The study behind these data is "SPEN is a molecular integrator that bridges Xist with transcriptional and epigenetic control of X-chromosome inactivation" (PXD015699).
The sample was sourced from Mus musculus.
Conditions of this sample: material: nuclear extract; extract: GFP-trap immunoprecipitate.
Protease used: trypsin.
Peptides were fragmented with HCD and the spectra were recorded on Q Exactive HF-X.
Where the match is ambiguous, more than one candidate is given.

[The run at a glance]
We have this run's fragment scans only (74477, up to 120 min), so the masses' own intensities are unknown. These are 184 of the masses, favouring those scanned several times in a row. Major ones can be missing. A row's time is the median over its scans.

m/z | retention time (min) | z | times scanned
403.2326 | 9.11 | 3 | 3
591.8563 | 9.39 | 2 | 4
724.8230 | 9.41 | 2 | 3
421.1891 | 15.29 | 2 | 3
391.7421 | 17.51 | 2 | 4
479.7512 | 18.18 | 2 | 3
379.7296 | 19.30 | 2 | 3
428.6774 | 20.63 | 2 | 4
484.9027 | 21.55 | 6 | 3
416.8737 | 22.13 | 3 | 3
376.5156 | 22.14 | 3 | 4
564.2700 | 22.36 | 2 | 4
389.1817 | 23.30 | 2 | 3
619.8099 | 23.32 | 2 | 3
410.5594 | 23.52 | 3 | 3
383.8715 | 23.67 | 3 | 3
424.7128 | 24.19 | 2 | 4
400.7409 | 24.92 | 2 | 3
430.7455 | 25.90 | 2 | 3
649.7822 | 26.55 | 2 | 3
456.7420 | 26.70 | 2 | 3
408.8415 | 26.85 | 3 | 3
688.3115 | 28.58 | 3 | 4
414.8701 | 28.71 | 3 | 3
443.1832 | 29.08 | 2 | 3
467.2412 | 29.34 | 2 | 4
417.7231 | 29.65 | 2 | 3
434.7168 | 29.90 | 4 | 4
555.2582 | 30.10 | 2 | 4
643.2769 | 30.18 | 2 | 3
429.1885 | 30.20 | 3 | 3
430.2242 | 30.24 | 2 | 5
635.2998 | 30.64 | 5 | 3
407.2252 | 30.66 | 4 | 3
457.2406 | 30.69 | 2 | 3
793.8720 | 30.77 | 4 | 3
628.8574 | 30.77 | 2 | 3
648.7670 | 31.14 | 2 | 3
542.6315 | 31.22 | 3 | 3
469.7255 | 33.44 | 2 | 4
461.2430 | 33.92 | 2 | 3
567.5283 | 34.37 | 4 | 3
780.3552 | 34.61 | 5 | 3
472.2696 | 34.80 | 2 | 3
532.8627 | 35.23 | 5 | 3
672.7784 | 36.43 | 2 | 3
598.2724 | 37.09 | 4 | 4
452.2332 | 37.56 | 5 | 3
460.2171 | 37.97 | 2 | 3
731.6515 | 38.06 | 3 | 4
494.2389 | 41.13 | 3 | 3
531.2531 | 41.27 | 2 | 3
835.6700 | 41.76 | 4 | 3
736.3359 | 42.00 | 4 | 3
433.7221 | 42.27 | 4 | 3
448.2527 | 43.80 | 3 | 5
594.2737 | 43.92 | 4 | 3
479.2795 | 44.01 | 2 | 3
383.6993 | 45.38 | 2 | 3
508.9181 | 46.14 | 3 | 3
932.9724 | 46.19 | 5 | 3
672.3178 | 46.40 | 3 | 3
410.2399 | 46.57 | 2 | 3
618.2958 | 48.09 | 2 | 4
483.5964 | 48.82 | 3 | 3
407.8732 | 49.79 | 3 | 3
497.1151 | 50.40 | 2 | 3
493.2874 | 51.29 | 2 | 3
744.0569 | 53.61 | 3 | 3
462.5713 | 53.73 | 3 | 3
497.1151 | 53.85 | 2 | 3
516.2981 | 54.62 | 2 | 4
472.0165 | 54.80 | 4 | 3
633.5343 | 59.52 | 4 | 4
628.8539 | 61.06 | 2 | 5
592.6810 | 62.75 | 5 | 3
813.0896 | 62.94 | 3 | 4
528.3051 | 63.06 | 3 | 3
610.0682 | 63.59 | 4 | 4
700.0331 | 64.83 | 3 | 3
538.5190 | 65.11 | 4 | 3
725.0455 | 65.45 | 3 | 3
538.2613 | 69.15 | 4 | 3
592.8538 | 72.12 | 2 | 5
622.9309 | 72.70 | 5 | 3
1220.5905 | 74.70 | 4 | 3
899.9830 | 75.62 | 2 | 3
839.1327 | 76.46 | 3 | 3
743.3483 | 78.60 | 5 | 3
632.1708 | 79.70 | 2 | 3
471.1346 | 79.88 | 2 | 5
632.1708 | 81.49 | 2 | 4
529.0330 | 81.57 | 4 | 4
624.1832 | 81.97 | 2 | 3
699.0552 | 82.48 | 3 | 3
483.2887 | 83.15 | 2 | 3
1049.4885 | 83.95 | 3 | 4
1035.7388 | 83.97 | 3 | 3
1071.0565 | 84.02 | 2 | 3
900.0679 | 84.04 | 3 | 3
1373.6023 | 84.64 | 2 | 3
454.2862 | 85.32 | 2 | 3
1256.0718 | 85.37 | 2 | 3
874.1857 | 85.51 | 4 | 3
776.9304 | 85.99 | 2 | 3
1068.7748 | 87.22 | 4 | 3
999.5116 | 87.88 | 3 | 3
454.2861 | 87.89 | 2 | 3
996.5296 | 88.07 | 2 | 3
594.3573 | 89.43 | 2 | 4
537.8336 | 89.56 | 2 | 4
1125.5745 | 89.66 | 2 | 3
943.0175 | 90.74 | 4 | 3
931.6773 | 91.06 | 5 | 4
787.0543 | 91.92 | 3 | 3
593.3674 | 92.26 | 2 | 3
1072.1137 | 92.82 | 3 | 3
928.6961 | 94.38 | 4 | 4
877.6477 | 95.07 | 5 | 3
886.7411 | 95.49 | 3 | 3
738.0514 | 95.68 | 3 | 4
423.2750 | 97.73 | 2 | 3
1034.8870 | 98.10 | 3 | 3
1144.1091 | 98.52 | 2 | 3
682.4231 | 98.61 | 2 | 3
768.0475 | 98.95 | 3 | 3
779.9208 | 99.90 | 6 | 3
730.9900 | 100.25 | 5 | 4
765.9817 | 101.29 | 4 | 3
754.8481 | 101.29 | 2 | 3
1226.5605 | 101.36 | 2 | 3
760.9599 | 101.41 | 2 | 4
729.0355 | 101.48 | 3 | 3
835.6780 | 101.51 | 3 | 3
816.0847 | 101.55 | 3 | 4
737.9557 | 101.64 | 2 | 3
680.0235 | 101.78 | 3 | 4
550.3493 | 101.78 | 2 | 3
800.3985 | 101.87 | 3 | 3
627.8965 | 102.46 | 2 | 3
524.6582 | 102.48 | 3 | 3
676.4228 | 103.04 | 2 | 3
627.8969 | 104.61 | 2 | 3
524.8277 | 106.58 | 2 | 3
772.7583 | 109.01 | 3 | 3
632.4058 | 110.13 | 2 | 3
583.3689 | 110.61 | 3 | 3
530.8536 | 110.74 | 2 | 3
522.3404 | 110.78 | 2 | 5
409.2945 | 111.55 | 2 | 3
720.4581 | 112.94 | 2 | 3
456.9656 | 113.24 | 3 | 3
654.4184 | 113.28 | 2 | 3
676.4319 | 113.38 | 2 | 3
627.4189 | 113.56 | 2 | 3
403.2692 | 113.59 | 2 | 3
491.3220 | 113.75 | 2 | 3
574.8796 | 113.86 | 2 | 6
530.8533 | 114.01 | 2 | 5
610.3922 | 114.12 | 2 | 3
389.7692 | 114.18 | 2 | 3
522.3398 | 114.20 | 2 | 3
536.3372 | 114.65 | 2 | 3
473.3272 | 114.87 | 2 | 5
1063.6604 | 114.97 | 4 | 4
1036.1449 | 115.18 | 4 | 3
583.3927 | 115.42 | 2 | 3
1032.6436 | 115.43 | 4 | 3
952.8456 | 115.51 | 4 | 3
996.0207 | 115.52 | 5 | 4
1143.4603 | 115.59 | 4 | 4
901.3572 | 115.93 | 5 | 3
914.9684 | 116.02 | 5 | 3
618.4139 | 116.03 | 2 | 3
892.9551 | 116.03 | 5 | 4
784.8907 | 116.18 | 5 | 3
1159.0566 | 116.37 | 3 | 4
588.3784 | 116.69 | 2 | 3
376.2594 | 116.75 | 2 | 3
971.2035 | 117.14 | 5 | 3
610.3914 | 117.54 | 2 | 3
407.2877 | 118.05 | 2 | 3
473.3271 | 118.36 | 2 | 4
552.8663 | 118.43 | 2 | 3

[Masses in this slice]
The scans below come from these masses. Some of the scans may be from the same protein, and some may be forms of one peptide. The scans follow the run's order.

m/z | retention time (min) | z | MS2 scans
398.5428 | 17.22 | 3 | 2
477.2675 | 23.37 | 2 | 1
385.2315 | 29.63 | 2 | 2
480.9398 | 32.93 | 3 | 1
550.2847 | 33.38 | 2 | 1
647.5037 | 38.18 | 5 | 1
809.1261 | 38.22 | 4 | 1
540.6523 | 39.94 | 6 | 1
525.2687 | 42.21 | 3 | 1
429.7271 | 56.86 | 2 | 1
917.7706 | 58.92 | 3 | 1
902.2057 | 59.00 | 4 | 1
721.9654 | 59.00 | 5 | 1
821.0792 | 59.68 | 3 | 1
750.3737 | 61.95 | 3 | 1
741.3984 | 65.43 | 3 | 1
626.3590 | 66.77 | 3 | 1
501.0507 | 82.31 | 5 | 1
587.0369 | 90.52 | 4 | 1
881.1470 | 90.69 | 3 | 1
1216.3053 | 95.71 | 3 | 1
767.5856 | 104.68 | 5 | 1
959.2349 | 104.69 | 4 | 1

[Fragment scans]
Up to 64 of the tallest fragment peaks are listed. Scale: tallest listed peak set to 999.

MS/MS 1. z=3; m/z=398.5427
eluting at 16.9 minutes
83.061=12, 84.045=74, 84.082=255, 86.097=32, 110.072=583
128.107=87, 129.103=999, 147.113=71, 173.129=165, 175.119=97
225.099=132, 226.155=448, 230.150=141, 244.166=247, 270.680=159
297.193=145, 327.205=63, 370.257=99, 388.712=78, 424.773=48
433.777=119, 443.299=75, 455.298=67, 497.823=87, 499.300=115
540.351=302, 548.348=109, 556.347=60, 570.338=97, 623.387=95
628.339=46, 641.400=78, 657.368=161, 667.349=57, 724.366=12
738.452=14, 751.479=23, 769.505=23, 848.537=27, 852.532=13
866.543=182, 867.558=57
Peak annotations: no assignments
Top candidate: unassigned

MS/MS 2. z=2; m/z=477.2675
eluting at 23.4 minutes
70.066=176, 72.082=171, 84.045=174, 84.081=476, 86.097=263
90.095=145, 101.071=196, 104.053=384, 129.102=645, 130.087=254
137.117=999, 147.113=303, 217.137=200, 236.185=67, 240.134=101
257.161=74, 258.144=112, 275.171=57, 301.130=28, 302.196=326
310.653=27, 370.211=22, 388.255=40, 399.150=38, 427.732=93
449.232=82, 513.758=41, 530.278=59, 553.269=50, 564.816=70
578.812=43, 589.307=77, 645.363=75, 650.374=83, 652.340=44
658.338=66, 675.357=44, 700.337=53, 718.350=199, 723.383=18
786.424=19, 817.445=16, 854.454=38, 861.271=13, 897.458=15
Peak annotations:
302.20,y2+ +FK[Label:13C(6)15N(2)]
589.31,y5+ +TAD
718.35,y6+ +E
854.45,y7+ +K[Label:13C(6)15N(2)]
427.73,y7++
236.19,b2+ +VK[Label:13C(6)15N(2)]
652.34,b6+
137.12,y1-H2O+
700.34,y6-H2O+
72.08,imm. V
84.05,imm. E-H2O
Top candidate: VK[Label:13C(6)15N(2)]ETADFK[Label:13C(6)15N(2)] [secure, 99%]

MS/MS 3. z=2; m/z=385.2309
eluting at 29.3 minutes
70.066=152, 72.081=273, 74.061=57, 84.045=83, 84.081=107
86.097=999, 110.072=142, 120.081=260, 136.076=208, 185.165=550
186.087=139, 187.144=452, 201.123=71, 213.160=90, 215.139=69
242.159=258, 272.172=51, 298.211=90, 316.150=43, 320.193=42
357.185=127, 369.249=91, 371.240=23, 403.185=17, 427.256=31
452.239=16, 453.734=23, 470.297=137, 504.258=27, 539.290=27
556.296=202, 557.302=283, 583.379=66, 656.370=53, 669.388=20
Peak annotations:
242.16,y2+ +SK[Label:13C(6)15N(2)]
357.19,y3+ +D
557.30,y5+ +SI
656.37,y6+ +V
213.16,b2+ +LV
539.29,y5-H2O+
185.17,a2+
201.12,internal SI
316.15,internal SID
403.19,internal SIDS
72.08,imm. V
86.10,imm. L/I
Top candidate: LVSIDSK[Label:13C(6)15N(2)] [probable, 95%]

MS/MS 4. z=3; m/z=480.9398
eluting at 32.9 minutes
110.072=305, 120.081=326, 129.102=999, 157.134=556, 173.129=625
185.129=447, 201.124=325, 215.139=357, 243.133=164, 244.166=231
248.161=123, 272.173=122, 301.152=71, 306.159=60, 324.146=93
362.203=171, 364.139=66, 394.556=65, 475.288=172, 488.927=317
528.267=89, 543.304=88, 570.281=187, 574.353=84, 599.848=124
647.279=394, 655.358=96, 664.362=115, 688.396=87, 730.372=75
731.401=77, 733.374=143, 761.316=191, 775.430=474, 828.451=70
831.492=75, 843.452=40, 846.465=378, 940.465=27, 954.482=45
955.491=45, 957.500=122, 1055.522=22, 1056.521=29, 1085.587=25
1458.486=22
Peak annotations:
244.17,y2+ +PK
730.37,y6+
843.45,y7+ +L
957.50,y8+ +N
1085.59,y9+ +K
543.30,y9++
599.85,y10++ +L
664.36,y11++ +E
243.13,b2+ +IE
129.10,y1-H2O+
940.47,y8-NH3+
655.36,y11-H2O++
215.14,a2+
Top candidate: IELKNLDQDKPK [secure, 99%]

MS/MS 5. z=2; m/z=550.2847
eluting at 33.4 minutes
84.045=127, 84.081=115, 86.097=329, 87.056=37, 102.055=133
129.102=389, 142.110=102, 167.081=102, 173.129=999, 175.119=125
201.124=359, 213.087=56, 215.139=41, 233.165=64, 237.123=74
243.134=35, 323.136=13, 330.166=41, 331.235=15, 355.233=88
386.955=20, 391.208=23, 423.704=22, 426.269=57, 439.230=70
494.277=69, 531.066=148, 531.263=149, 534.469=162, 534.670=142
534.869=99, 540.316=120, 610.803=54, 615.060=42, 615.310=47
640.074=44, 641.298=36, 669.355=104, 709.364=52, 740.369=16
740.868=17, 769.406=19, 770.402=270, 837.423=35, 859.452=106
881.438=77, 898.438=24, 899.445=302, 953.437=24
Peak annotations:
770.40,y7+
899.45,y8+ +E
201.12,b2+ +TV
330.17,b3+ +E
129.10,y1-H2O+
881.44,y8-H2O+
173.13,a2+
84.05,imm. E-H2O
84.08,imm. K-NH3
102.06,imm. E
Top candidate: TVEAEPQPTK [outside chance, 25%]; or anything else [favoured, 75%]

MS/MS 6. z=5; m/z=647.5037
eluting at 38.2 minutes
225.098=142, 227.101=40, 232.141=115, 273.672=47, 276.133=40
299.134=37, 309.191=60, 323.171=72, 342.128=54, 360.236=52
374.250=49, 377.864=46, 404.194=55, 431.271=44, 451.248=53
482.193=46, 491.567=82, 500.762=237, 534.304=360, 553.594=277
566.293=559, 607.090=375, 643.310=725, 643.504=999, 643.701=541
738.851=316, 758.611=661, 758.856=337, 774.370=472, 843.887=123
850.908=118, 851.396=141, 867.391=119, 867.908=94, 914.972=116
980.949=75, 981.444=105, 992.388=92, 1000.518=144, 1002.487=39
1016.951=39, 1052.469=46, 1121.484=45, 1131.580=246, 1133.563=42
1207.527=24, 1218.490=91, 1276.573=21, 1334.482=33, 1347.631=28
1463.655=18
Peak annotations:
534.30,y4+
1131.58,y9+
566.29,y9++
377.86,y9+++
738.85,y12++ +ESE
774.37,y13++ +A
225.10,b2+ +HS
843.89,b15++
451.25,y7-H2O++
342.13,internal EPD
Top candidate: HSAGEEGQRKESGFWAESEPDEQKPYVR [probable, 90%]

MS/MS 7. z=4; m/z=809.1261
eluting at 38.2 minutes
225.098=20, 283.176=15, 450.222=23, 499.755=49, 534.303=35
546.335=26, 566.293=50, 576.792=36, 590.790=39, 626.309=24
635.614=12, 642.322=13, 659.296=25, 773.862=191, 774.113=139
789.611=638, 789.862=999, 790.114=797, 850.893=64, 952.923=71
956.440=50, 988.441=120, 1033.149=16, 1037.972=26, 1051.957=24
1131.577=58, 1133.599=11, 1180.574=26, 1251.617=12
Same neutral mass as scan 6, at another charge and at about the same time. Recurring here: that scan's b2+, y4+, y9+ and y9++.
Peak annotations:
534.30,y4+
1131.58,y9+
566.29,y9++
225.10,b2+ +HS
1051.96,b19++
Top candidate: HSAGEEGQRKESGFWAESEPDEQKPYVR [uncertain, 60%]; or anything else [uncertain, 40%]

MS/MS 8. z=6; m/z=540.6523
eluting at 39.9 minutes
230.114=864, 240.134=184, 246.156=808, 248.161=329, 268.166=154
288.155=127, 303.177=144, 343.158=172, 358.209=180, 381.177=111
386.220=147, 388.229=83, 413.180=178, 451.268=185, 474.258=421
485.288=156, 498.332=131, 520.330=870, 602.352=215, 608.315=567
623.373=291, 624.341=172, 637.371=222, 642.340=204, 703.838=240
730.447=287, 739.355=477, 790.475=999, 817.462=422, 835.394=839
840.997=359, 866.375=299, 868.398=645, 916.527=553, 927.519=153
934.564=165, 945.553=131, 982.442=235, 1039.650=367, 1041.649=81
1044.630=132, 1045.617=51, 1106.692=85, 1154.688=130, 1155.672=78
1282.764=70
Peak annotations:
248.16,y2+ +TK
474.26,y4+ +PE
602.35,y5+ +K
730.45,y6+ +K
1039.65,y9+ +PLV
520.33,y9++
1154.69,y10+ +D
1282.76,y11+ +K
790.48,y14++ +PTV
841.00,y15++ +T
230.11,b2+ +TQ
358.21,b3+ +K
637.37,b12++
288.16,internal SVT
451.27,internal QKPP
Top candidate: TQKPPQKPAPTVVSVTPTVKDPLVKKPETK [probable, 90%]

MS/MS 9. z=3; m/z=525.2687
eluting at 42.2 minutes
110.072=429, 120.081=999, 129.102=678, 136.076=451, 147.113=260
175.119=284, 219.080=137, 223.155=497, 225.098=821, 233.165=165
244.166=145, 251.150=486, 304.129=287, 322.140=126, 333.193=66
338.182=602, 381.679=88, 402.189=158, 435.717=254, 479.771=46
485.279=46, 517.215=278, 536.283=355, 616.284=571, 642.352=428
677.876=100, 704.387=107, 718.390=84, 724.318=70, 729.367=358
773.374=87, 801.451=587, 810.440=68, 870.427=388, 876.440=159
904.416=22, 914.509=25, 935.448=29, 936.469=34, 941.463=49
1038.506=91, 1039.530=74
Peak annotations:
147.11,y1+ +K
333.19,y2+ +W
773.37,y6+
870.43,y7+ +P
435.72,y7++
941.46,y8+ +A
225.10,b2+ +SH
338.18,b3+ +I
536.28,b5+ +PT
129.10,y1-H2O+
724.32,internal PMTHAW
110.07,imm. H
Top candidate: SHIPTPAPMTHAWK [secure, 99%]

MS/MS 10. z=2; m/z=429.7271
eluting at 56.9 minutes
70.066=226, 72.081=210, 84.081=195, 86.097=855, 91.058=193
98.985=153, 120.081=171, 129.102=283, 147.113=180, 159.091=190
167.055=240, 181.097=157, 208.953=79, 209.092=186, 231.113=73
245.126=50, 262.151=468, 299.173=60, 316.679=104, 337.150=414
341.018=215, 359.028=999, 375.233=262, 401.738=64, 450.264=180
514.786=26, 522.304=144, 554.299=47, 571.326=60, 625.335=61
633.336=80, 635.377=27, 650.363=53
Peak annotations:
262.15,y2+ +SR
375.23,y3+ +L
650.36,y5+ +FQ
209.09,b2+ +[Gln->pyro-Glu]-QP
245.13,y2-NH3+
633.34,y5-NH3+
316.68,y5-H2O++
181.10,a2+
70.07,imm. P
86.10,imm. L/I
120.08,imm. F
Top candidate: [Gln->pyro-Glu]-QPFQLSR [outside chance, 25%]; or [Gln->pyro-Glu]-QPQFLSR [outside chance, 5%]; or anything else [favoured, 70%]

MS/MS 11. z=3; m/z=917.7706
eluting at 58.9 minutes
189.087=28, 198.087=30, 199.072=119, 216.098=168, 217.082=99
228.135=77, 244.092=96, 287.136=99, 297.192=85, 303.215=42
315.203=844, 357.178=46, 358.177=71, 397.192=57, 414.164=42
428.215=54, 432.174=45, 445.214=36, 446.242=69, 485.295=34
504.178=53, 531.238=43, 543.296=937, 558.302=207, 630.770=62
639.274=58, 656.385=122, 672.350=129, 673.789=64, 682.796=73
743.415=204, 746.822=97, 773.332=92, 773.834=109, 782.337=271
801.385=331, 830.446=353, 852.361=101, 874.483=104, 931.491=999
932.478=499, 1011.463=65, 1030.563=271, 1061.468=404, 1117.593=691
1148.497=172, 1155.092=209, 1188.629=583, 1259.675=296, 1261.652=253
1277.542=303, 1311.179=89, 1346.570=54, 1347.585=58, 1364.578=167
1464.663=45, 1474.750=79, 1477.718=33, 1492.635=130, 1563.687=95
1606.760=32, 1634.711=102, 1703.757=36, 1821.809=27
Peak annotations:
315.20,y3+ +PAK
446.24,y4+ +M
543.30,y5+ +P
656.39,y6+ +L
743.42,y7+ +S
830.45,y8+ +S
931.49,y9+ +T
1030.56,y10+ +V
1117.59,y11+ +S
1188.63,y12+ +A
1259.68,y13+ +A
1474.75,y15+ +SQ
445.21,b4+
558.30,b5+ +I
672.35,b6+ +N
801.39,b7+ +E
1061.47,b9+ +ME
531.24,b9++
1148.50,b10+ +S
1277.54,b11+ +E
639.27,b11++
1364.58,b12+ +S
682.80,b12++
1492.64,b13+ +Q
746.82,b13++
1563.69,b14+ +A
782.34,b14++
1634.71,b15+ +A
297.19,y3-H2O+
630.77,b11-NH3++
1346.57,b12-H2O+
673.79,b12-H2O++
773.33,b14-H2O++
773.83,b14-NH3++
852.36,b16-H2O++
189.09,internal TS
198.09,internal SQ-H2O
199.07,internal ES-H2O
216.10,internal SQ
217.08,internal ES
228.14,internal IN
244.09,internal NE
287.14,internal SQA
357.18,internal INE
397.19,internal PMPA
432.17,internal SESQ
504.18,internal NEME
1347.59,b12-H2O+ isotope
Top candidate: SRNSINEMESESQAASVTSSLPMPAK [secure, 99%]

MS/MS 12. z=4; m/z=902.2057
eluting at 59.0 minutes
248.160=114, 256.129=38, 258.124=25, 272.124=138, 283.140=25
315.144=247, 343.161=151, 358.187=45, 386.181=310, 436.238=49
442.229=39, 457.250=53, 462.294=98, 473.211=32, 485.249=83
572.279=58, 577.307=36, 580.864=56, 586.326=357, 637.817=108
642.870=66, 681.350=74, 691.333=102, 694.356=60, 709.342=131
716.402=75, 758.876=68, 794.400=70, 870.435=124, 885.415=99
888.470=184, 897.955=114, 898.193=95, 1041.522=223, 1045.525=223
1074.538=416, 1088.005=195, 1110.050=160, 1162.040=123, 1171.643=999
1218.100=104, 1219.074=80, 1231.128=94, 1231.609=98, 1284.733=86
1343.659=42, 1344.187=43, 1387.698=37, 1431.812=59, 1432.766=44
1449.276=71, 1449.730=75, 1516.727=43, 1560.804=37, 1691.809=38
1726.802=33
Peak annotations:
248.16,y2+ +TK
462.29,y4+ +TL
1171.64,y11+
586.33,y11++
1284.73,y12+ +L
642.87,y12++
1431.81,y13+ +F
716.40,y13++
888.47,y16++ +SQE
1045.53,y19++ +AQD
1110.05,y20++ +E
1231.13,y22++ +EI
315.14,b3+ +GAW
386.18,b4+ +A
485.25,b5+ +V
572.28,b6+ +S
709.34,b7+ +H
637.82,b12++
1387.70,b13+ +I
694.36,b13++
1516.73,b14+ +E
758.88,b14++
794.40,b15++ +A
1088.01,b20++
1218.10,b22++ +FL
691.33,b7-H2O+
358.19,a4+
681.35,a7+
897.96,p-NH3++++
258.12,internal AW
442.23,internal IEAQ
Top candidate: GAWAVSHPNPKEIEAQDSQEFLPVAGNRDTLTK [secure, 99%]

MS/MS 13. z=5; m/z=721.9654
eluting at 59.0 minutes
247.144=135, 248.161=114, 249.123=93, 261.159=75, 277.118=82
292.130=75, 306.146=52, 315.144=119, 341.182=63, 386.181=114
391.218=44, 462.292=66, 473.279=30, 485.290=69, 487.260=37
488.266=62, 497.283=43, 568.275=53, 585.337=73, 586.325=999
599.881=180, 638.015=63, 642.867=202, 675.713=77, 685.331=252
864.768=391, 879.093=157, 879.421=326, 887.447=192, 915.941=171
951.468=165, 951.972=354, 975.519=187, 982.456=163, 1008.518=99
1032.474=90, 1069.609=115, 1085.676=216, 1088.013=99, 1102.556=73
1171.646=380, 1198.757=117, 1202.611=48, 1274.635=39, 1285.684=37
Same neutral mass as scan 12, at another charge and at about the same time. The peaks in common include that scan's b3+, b4+, b20++, y2+, y4+, y11+, y11++ and y12++.
Peak annotations:
248.16,y2+ +TK
462.29,y4+ +TL
975.52,y9+
488.27,y9++
1171.65,y11+ +PV
586.33,y11++
391.22,y11+++
642.87,y12++ +L
315.14,b3+ +GAW
386.18,b4+ +A
1274.64,b12+
915.94,b17++
1088.01,b20++ +SQE
887.45,y8-NH3+
1202.61,p+++
249.12,internal EF-CO
261.16,internal FL
277.12,internal EF
Top candidate: GAWAVSHPNPKEIEAQDSQEFLPVAGNRDTLTK [probable, 90%]

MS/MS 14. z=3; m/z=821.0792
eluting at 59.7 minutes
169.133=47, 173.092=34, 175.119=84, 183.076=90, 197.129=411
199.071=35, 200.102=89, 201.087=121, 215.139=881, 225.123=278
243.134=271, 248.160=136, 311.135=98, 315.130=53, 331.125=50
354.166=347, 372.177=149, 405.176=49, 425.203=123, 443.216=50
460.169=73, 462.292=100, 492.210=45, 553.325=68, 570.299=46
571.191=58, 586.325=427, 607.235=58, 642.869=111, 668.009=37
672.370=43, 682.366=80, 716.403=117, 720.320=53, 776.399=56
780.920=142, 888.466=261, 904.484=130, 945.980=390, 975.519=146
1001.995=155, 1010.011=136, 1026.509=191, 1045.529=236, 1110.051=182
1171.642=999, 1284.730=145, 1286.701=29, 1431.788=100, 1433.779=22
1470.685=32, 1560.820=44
Relative to scan 13, the neutral mass is about 1144.57 Da lighter. Recurring here: scan 13's y2+, y4+, y9+, y11+, y11++ and y12++.
Peak annotations:
248.16,y2+ +TK
462.29,y4+ +TL
904.48,y8+
975.52,y9+ +A
1171.64,y11+ +PV
586.33,y11++
1284.73,y12+ +L
642.87,y12++
1431.79,y13+ +F
716.40,y13++
780.92,y14++ +E
888.47,y16++ +SQ
945.98,y17++ +D
1010.01,y18++ +Q
1045.53,y19++ +A
1110.05,y20++ +E
243.13,b2+ +EI
372.18,b3+ +E
443.22,b4+ +A
225.12,b2-H2O+
354.17,b3-H2O+
425.20,b4-H2O+
215.14,a2+
169.13,internal PV-CO
173.09,internal EA-CO
183.08,internal EA-H2O
197.13,internal PV
200.10,internal AQ
201.09,internal EA
315.13,internal AQD
331.13,internal QDS
405.18,internal QEF
460.17,internal DSQE
492.21,internal SQEF
Top candidate: EIEAQDSQEFLPVAGNRDTLTK [secure, 99%]

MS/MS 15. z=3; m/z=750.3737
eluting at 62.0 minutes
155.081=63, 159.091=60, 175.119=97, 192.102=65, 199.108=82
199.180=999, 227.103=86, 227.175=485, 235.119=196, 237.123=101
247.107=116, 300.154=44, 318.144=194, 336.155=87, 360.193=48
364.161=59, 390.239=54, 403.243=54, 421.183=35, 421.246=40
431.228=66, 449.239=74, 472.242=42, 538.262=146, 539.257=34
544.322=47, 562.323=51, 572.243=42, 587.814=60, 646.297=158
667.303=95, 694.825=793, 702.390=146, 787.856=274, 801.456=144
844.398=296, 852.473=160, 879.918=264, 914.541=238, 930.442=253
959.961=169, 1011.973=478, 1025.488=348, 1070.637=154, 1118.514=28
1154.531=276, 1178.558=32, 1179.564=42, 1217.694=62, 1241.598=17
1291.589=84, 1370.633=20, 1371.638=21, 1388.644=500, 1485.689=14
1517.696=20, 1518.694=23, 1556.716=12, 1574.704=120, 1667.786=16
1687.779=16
Peak annotations:
538.26,y4+
667.30,y5+ +E
1025.49,y9+
1154.53,y10+ +E
1291.59,y11+ +H
646.30,y11++
1388.64,y12+ +P
694.83,y12++
1517.70,y13+ +E
1574.70,y14+ +G
787.86,y14++
1687.78,y15+ +L
844.40,y15++
879.92,y16++ +A
930.44,y17++ +T
1011.97,y18++ +Y
227.18,b2+ +II
390.24,b3+ +Y
562.32,b5+ +TA
1370.63,y12-H2O+
199.18,a2+
199.11,internal EP-CO
227.10,internal EP
235.12,internal PH
300.15,internal LGE
318.14,internal YTA-H2O
336.16,internal YTA
364.16,internal EPH
421.18,internal GEPH
449.24,internal IYTA
1371.64,y12-H2O+ isotope
1518.69,y13+ isotope
Top candidate: IIYTALGEPHEGSTLESFRE [secure, 99%]

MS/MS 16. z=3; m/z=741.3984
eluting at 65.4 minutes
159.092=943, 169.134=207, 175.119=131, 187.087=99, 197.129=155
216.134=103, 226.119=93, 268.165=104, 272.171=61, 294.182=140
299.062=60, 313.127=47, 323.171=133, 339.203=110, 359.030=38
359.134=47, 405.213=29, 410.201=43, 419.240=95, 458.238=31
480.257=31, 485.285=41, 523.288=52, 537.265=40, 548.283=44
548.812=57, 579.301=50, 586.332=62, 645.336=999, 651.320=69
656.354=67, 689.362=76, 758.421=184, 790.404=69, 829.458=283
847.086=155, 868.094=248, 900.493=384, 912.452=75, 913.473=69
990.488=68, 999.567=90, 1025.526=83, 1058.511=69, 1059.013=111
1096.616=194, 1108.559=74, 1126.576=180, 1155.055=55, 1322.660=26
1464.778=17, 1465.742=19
Peak annotations:
175.12,y1+ +R
272.17,y2+ +P
419.24,y3+ +F
548.28,y4+ +E
645.34,y5+ +P
323.17,y5++
758.42,y6+ +L
829.46,y7+ +A
900.49,y8+ +A
999.57,y9+ +V
1096.62,y10+ +P
548.81,y10++
216.13,b2+ +SK
1025.53,b10+
1126.58,b11+ +T
1464.78,b15+
1108.56,b11-H2O+
169.13,internal PV-CO
197.13,internal PV
226.12,internal PQ
268.17,internal PVA
339.20,internal PQL
410.20,internal PSPQ
523.29,internal PSPQL
Top candidate: SKPSPQLSAETPVAALPEFPR [secure, 99%]

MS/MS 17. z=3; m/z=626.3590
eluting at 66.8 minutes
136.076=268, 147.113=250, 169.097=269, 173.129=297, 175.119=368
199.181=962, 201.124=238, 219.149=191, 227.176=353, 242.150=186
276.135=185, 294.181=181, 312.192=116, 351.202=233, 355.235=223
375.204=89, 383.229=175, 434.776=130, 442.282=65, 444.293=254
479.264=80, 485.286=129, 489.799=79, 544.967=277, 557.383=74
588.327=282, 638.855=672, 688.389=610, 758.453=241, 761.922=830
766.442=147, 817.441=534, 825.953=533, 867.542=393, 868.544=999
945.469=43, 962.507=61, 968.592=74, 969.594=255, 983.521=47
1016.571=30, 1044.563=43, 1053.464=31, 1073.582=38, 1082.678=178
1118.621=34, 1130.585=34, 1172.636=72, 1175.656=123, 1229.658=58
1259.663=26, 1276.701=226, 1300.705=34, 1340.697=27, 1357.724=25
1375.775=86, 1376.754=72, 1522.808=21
Peak annotations:
147.11,y1+ +K
294.18,y2+ +F
351.20,y3+ +G
479.26,y4+ +Q
1175.66,y11+
588.33,y11++
1276.70,y12+ +T
638.86,y12++
1375.78,y13+ +V
688.39,y13++
761.92,y14++ +F
825.95,y15++ +Q
227.18,b2+ +LL
355.24,b3+ +Q
817.44,y15-NH3++
199.18,a2+
173.13,internal VT-CO
201.12,internal VT
242.15,internal LQ
276.14,internal QF
375.20,internal QFV
Top candidate: LLQFVTGSSRVPLQGFK [secure, 99%]

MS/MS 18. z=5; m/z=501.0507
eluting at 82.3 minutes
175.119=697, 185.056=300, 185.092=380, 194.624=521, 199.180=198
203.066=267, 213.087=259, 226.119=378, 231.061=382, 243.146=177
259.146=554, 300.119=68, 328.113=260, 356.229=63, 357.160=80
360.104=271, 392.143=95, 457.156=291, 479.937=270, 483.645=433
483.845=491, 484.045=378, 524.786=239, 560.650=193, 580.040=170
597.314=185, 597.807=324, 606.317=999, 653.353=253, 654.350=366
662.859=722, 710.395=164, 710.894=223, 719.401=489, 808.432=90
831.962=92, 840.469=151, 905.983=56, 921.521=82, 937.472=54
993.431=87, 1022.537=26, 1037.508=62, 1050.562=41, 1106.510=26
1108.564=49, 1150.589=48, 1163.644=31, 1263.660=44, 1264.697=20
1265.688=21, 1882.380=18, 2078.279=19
Peak annotations:
175.12,y1+ +R
194.62,y3++ +GR
259.15,y4++ +E
524.79,y8++
606.32,y9++ +Y
662.86,y10++ +I
719.40,y11++ +L
479.94,y11+++
840.47,y13++ +NK
560.65,y13+++
905.98,y14++ +M
653.35,y15+++ +F
483.65,y19^5
185.09,b2+ +SP
300.12,b3+ +D
597.31,y9-H2O++
597.81,y9-NH3++
654.35,y10-NH3++
710.40,y11-H2O++
710.89,y11-NH3++
831.96,y13-NH3++
203.07,internal DD-CO
213.09,internal PD
231.06,internal DD
243.15,internal NK
328.11,internal PDD
356.23,internal NKL
360.10,internal DDE
392.14,internal DEF
457.16,internal PDDE
483.85,y19^5 isotope
484.05,y19^5 2nd isotope
Top candidate: SPDDEFMNKLIYFLRDEGRR [secure, 99%]

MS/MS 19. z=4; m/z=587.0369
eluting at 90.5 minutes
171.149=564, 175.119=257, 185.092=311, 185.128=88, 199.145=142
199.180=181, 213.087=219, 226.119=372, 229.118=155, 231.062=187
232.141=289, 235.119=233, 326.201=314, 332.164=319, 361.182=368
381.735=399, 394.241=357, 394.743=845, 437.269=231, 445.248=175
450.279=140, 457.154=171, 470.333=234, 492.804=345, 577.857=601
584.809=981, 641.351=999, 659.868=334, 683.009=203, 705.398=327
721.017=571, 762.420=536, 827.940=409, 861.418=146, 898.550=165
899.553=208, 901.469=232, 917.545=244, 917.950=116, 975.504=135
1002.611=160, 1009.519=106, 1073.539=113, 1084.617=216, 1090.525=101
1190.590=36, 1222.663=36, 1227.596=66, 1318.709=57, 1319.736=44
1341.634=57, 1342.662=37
Relative to scan 18, the neutral mass is about 156.10 Da lighter. The peaks in common include scan 18's b2+ and y1+. Moved by the same mass, divided by the ion's charge: that scan's y10++ to 584.81 (y9++ here), y11++ to 641.35 (y10++ here), y13++ to 762.42 (y12++ here), y14++ to 827.94 (y13++ here).
Peak annotations:
175.12,y1+ +R
232.14,y2+ +G
361.18,y3+ +E
584.81,y9++
641.35,y10++ +L
705.40,y11++ +K
762.42,y12++ +N
827.94,y13++ +M
901.47,y14++ +F
721.02,y17+++ +DDE
185.09,b2+ +SP
457.15,internal PDDE
Top candidate: SPDDEFMNKLIYFLRDEGR [secure, 99%]

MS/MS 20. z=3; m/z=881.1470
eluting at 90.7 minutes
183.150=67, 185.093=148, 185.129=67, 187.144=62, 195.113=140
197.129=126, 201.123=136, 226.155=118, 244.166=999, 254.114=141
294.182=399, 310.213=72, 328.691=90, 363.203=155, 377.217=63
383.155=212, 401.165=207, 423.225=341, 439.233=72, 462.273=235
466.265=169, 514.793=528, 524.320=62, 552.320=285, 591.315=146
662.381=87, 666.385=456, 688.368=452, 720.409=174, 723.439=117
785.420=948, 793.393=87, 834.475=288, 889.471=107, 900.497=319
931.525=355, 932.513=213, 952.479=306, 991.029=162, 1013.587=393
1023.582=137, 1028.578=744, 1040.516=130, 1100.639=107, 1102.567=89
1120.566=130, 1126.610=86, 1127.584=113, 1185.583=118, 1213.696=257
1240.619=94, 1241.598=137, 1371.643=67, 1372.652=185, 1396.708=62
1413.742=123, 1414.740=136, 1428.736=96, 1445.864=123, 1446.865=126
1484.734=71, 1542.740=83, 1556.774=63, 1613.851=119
Peak annotations:
244.17,y2+ +PK
666.39,y6+
834.48,y8+ +PA
931.53,y9+ +P
466.27,y9++
1028.58,y10+ +P
514.79,y10++
1428.74,y14+
201.12,b2+ +SL
662.38,b7+
1213.70,b12+
1613.85,b16+
226.16,y2-H2O+
377.22,b4-H2O+
294.18,internal PPV
363.20,internal PAPP
401.17,internal PSSE
423.23,internal PPLD
439.23,internal PPPF
462.27,internal PPVPA
552.32,internal PPPFL
591.32,internal PAPPLD
Top candidate: SLPPVPAPPPFLPSSEPPPAPPLDPK [probable, 90%]

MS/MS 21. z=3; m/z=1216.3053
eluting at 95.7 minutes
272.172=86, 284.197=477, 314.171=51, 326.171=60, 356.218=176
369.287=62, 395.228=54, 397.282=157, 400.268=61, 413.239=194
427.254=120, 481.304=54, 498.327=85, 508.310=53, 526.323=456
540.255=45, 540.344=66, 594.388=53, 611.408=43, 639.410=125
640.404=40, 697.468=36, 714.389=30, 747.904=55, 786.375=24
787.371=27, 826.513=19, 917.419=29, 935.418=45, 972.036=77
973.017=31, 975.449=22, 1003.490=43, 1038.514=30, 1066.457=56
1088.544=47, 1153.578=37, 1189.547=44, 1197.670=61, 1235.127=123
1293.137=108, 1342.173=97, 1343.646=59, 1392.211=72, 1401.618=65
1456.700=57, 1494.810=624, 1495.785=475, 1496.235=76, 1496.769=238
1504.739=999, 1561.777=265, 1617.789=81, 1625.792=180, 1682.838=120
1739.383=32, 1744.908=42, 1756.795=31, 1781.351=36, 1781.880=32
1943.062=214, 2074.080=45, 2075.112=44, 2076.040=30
Peak annotations:
272.17,y2+ +PR
400.27,y3+ +K
697.47,y6+ +VVV
826.51,y7+ +E
1197.67,y11+
1494.81,y14+ +PAE
747.90,y14++
1943.06,y18+
972.04,y18++
2074.08,y19+ +M
1153.58,y21++ +TM
1235.13,y22++ +Y
1342.17,y24++ +VD
1504.74,y27++ +PEV
1625.79,y29++ +EL
284.20,b3+ +AVL
397.28,b4+ +I
526.32,b5+ +E
639.41,b6+ +L
1496.24,y27-NH3++
508.31,b5-H2O+
369.29,a4+
498.33,a5+
611.41,a6+
314.17,internal VVD
326.17,internal PEV
356.22,internal LIE
427.25,internal EVVV
Top candidate: AVLIELPEVVDYTMMPTHIPAEGGAWEVVVKPR [probable, 90%]

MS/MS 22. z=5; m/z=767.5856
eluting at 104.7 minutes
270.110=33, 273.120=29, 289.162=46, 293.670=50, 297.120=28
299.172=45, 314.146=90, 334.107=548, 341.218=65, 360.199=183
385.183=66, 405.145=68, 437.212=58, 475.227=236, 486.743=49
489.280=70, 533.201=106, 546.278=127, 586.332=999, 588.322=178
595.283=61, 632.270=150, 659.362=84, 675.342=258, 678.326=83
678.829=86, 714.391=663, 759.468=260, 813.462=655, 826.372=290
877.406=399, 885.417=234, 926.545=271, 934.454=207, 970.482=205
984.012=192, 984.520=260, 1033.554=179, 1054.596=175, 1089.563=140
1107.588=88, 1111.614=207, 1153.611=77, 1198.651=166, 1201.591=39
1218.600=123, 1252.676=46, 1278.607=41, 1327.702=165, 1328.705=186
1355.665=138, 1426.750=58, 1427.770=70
Peak annotations:
360.20,y3+ +NAR
475.23,y4+ +D
675.34,y6+ +SL
877.41,y8+ +SD
1089.56,y10+ +IV
1218.60,y11+ +E
1355.67,y12+ +H
678.33,y12++
984.01,y18++
1033.55,y19++ +V
314.15,b3+ +NAQ
385.18,b4+ +A
934.45,b18++
1201.59,y11-NH3+
297.12,b3-NH3+
826.37,b16-H2O++
678.83,y12++ isotope
984.52,y18++ isotope
Top candidate: NAQAPAHPSAHLEEDTVVAVLNTIHEIVSDSLDNAR [probable, 90%]
Probable co-eluting peptide: DRLSASSLTMESFAFLWAGGR (3+), giving y3+ 289.16, y5+ 546.28, y6+ 659.36, b12+ 1278.61

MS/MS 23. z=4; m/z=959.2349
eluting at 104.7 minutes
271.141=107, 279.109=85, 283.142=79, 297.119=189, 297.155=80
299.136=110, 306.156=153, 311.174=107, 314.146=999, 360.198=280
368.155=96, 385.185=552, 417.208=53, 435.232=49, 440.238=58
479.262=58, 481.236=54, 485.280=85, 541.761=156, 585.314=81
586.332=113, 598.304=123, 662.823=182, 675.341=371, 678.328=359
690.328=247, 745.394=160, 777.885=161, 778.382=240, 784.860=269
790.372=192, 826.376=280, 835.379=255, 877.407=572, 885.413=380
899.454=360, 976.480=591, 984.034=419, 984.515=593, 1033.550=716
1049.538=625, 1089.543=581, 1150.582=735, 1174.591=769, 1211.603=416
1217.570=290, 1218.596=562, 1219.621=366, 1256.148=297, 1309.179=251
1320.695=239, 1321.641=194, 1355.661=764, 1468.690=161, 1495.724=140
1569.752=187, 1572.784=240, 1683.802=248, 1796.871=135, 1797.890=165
The same neutral mass as scan 22, in a different charge state and at about the same time. Recurring here: scan 22's y3+, y6+, y8+, y10+, y11+, y12+, y12++ and y19++.
Peak annotations:
360.20,y3+ +NAR
675.34,y6+ +SLD
790.37,y7+ +D
877.41,y8+ +S
976.48,y9+ +V
1089.54,y10+ +I
1218.60,y11+ +E
1355.66,y12+ +H
678.33,y12++
1683.80,y15+ +NTI
1033.55,y19++
1572.78,y29++
1150.58,y32+++ +PAH
314.15,b3+ +NAQ
385.19,b4+ +A
690.33,b7+ +PAH
541.76,b11++
598.30,b12++ +L
662.82,b13++ +E
784.86,b15++ +ED
835.38,b16++ +T
297.12,b3-NH3+
368.16,b4-NH3+
826.38,b16-H2O++
1174.59,b23-H2O++
271.14,internal AQA
297.16,internal QAP
306.16,internal PAH
479.26,internal HEIV
Top candidate: NAQAPAHPSAHLEEDTVVAVLNTIHEIVSDSLDNAR [secure, 99%]

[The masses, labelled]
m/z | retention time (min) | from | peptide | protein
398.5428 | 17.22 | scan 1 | unlabelled | -
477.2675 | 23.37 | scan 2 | VK[Label:13C(6)15N(2)]ETADFK[Label:13C(6)15N(2)] | Flna
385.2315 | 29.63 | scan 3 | LVSIDSK[Label:13C(6)15N(2)] | Flna (or a close relative)
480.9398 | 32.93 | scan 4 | IELKNLDQDKPK | Pnma5
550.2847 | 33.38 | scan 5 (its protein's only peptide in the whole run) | TVEAEPQPTK (only a guess) | Pikfyve, if the peptide is right (rests on one peptide)
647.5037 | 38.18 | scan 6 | HSAGEEGQRKESGFWAESEPDEQKPYVR | Pnma5
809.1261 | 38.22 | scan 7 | HSAGEEGQRKESGFWAESEPDEQKPYVR (uncertain) | Pnma5, if the peptide is right
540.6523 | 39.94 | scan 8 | TQKPPQKPAPTVVSVTPTVKDPLVKKPETK | Ints12
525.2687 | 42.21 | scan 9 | SHIPTPAPMTHAWK | Mybl2
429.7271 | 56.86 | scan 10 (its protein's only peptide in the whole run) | [Gln->pyro-Glu]-QPFQLSR (only a guess) | Kiaa1210, if the peptide is right (rests on one peptide)
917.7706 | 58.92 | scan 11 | SRNSINEMESESQAASVTSSLPMPAK | Nhsl1
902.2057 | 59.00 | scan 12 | GAWAVSHPNPKEIEAQDSQEFLPVAGNRDTLTK | Pnma5
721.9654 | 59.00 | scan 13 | GAWAVSHPNPKEIEAQDSQEFLPVAGNRDTLTK | Pnma5
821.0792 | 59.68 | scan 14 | EIEAQDSQEFLPVAGNRDTLTK | Pnma5
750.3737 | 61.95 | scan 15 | IIYTALGEPHEGSTLESFRE | Pnma5
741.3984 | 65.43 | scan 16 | SKPSPQLSAETPVAALPEFPR | Tns1
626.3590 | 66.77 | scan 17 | LLQFVTGSSRVPLQGFK | Smurf2
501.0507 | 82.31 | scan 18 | SPDDEFMNKLIYFLRDEGRR | Pnma5
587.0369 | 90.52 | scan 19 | SPDDEFMNKLIYFLRDEGR | Pnma5
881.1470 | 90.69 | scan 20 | SLPPVPAPPPFLPSSEPPPAPPLDPK | Nhsl1
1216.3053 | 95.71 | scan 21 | AVLIELPEVVDYTMMPTHIPAEGGAWEVVVKPR | Pnma5
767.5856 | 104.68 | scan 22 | NAQAPAHPSAHLEEDTVVAVLNTIHEIVSDSLDNAR | Arvcf
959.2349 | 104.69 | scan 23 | NAQAPAHPSAHLEEDTVVAVLNTIHEIVSDSLDNAR | Arvcf

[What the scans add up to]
- Scans 2 and 3: 2 peptides of Filamin-A (Flna, Q8BTM8). These scans cover residues 121-127 and 497-504 of its 2647 residues. 1 of the peptides could also come from a close relative.
- Scans 4, 6, 12, 13, 14, 15, 18, 19 and 21: 8 peptides of Paraneoplastic antigen-like protein 5 (Pnma5, Q5DTT8). These scans cover residues 64-116, 134-145, 388-415, 424-456 and 599-618 of its 618 residues. Scan 7 may belong here too.
- Scans 11 and 20: 2 peptides of NHS-like protein 1 (Nhsl1, Q8CAF4). These scans cover residues 998-1023 and 1112-1137 of its 1587 residues.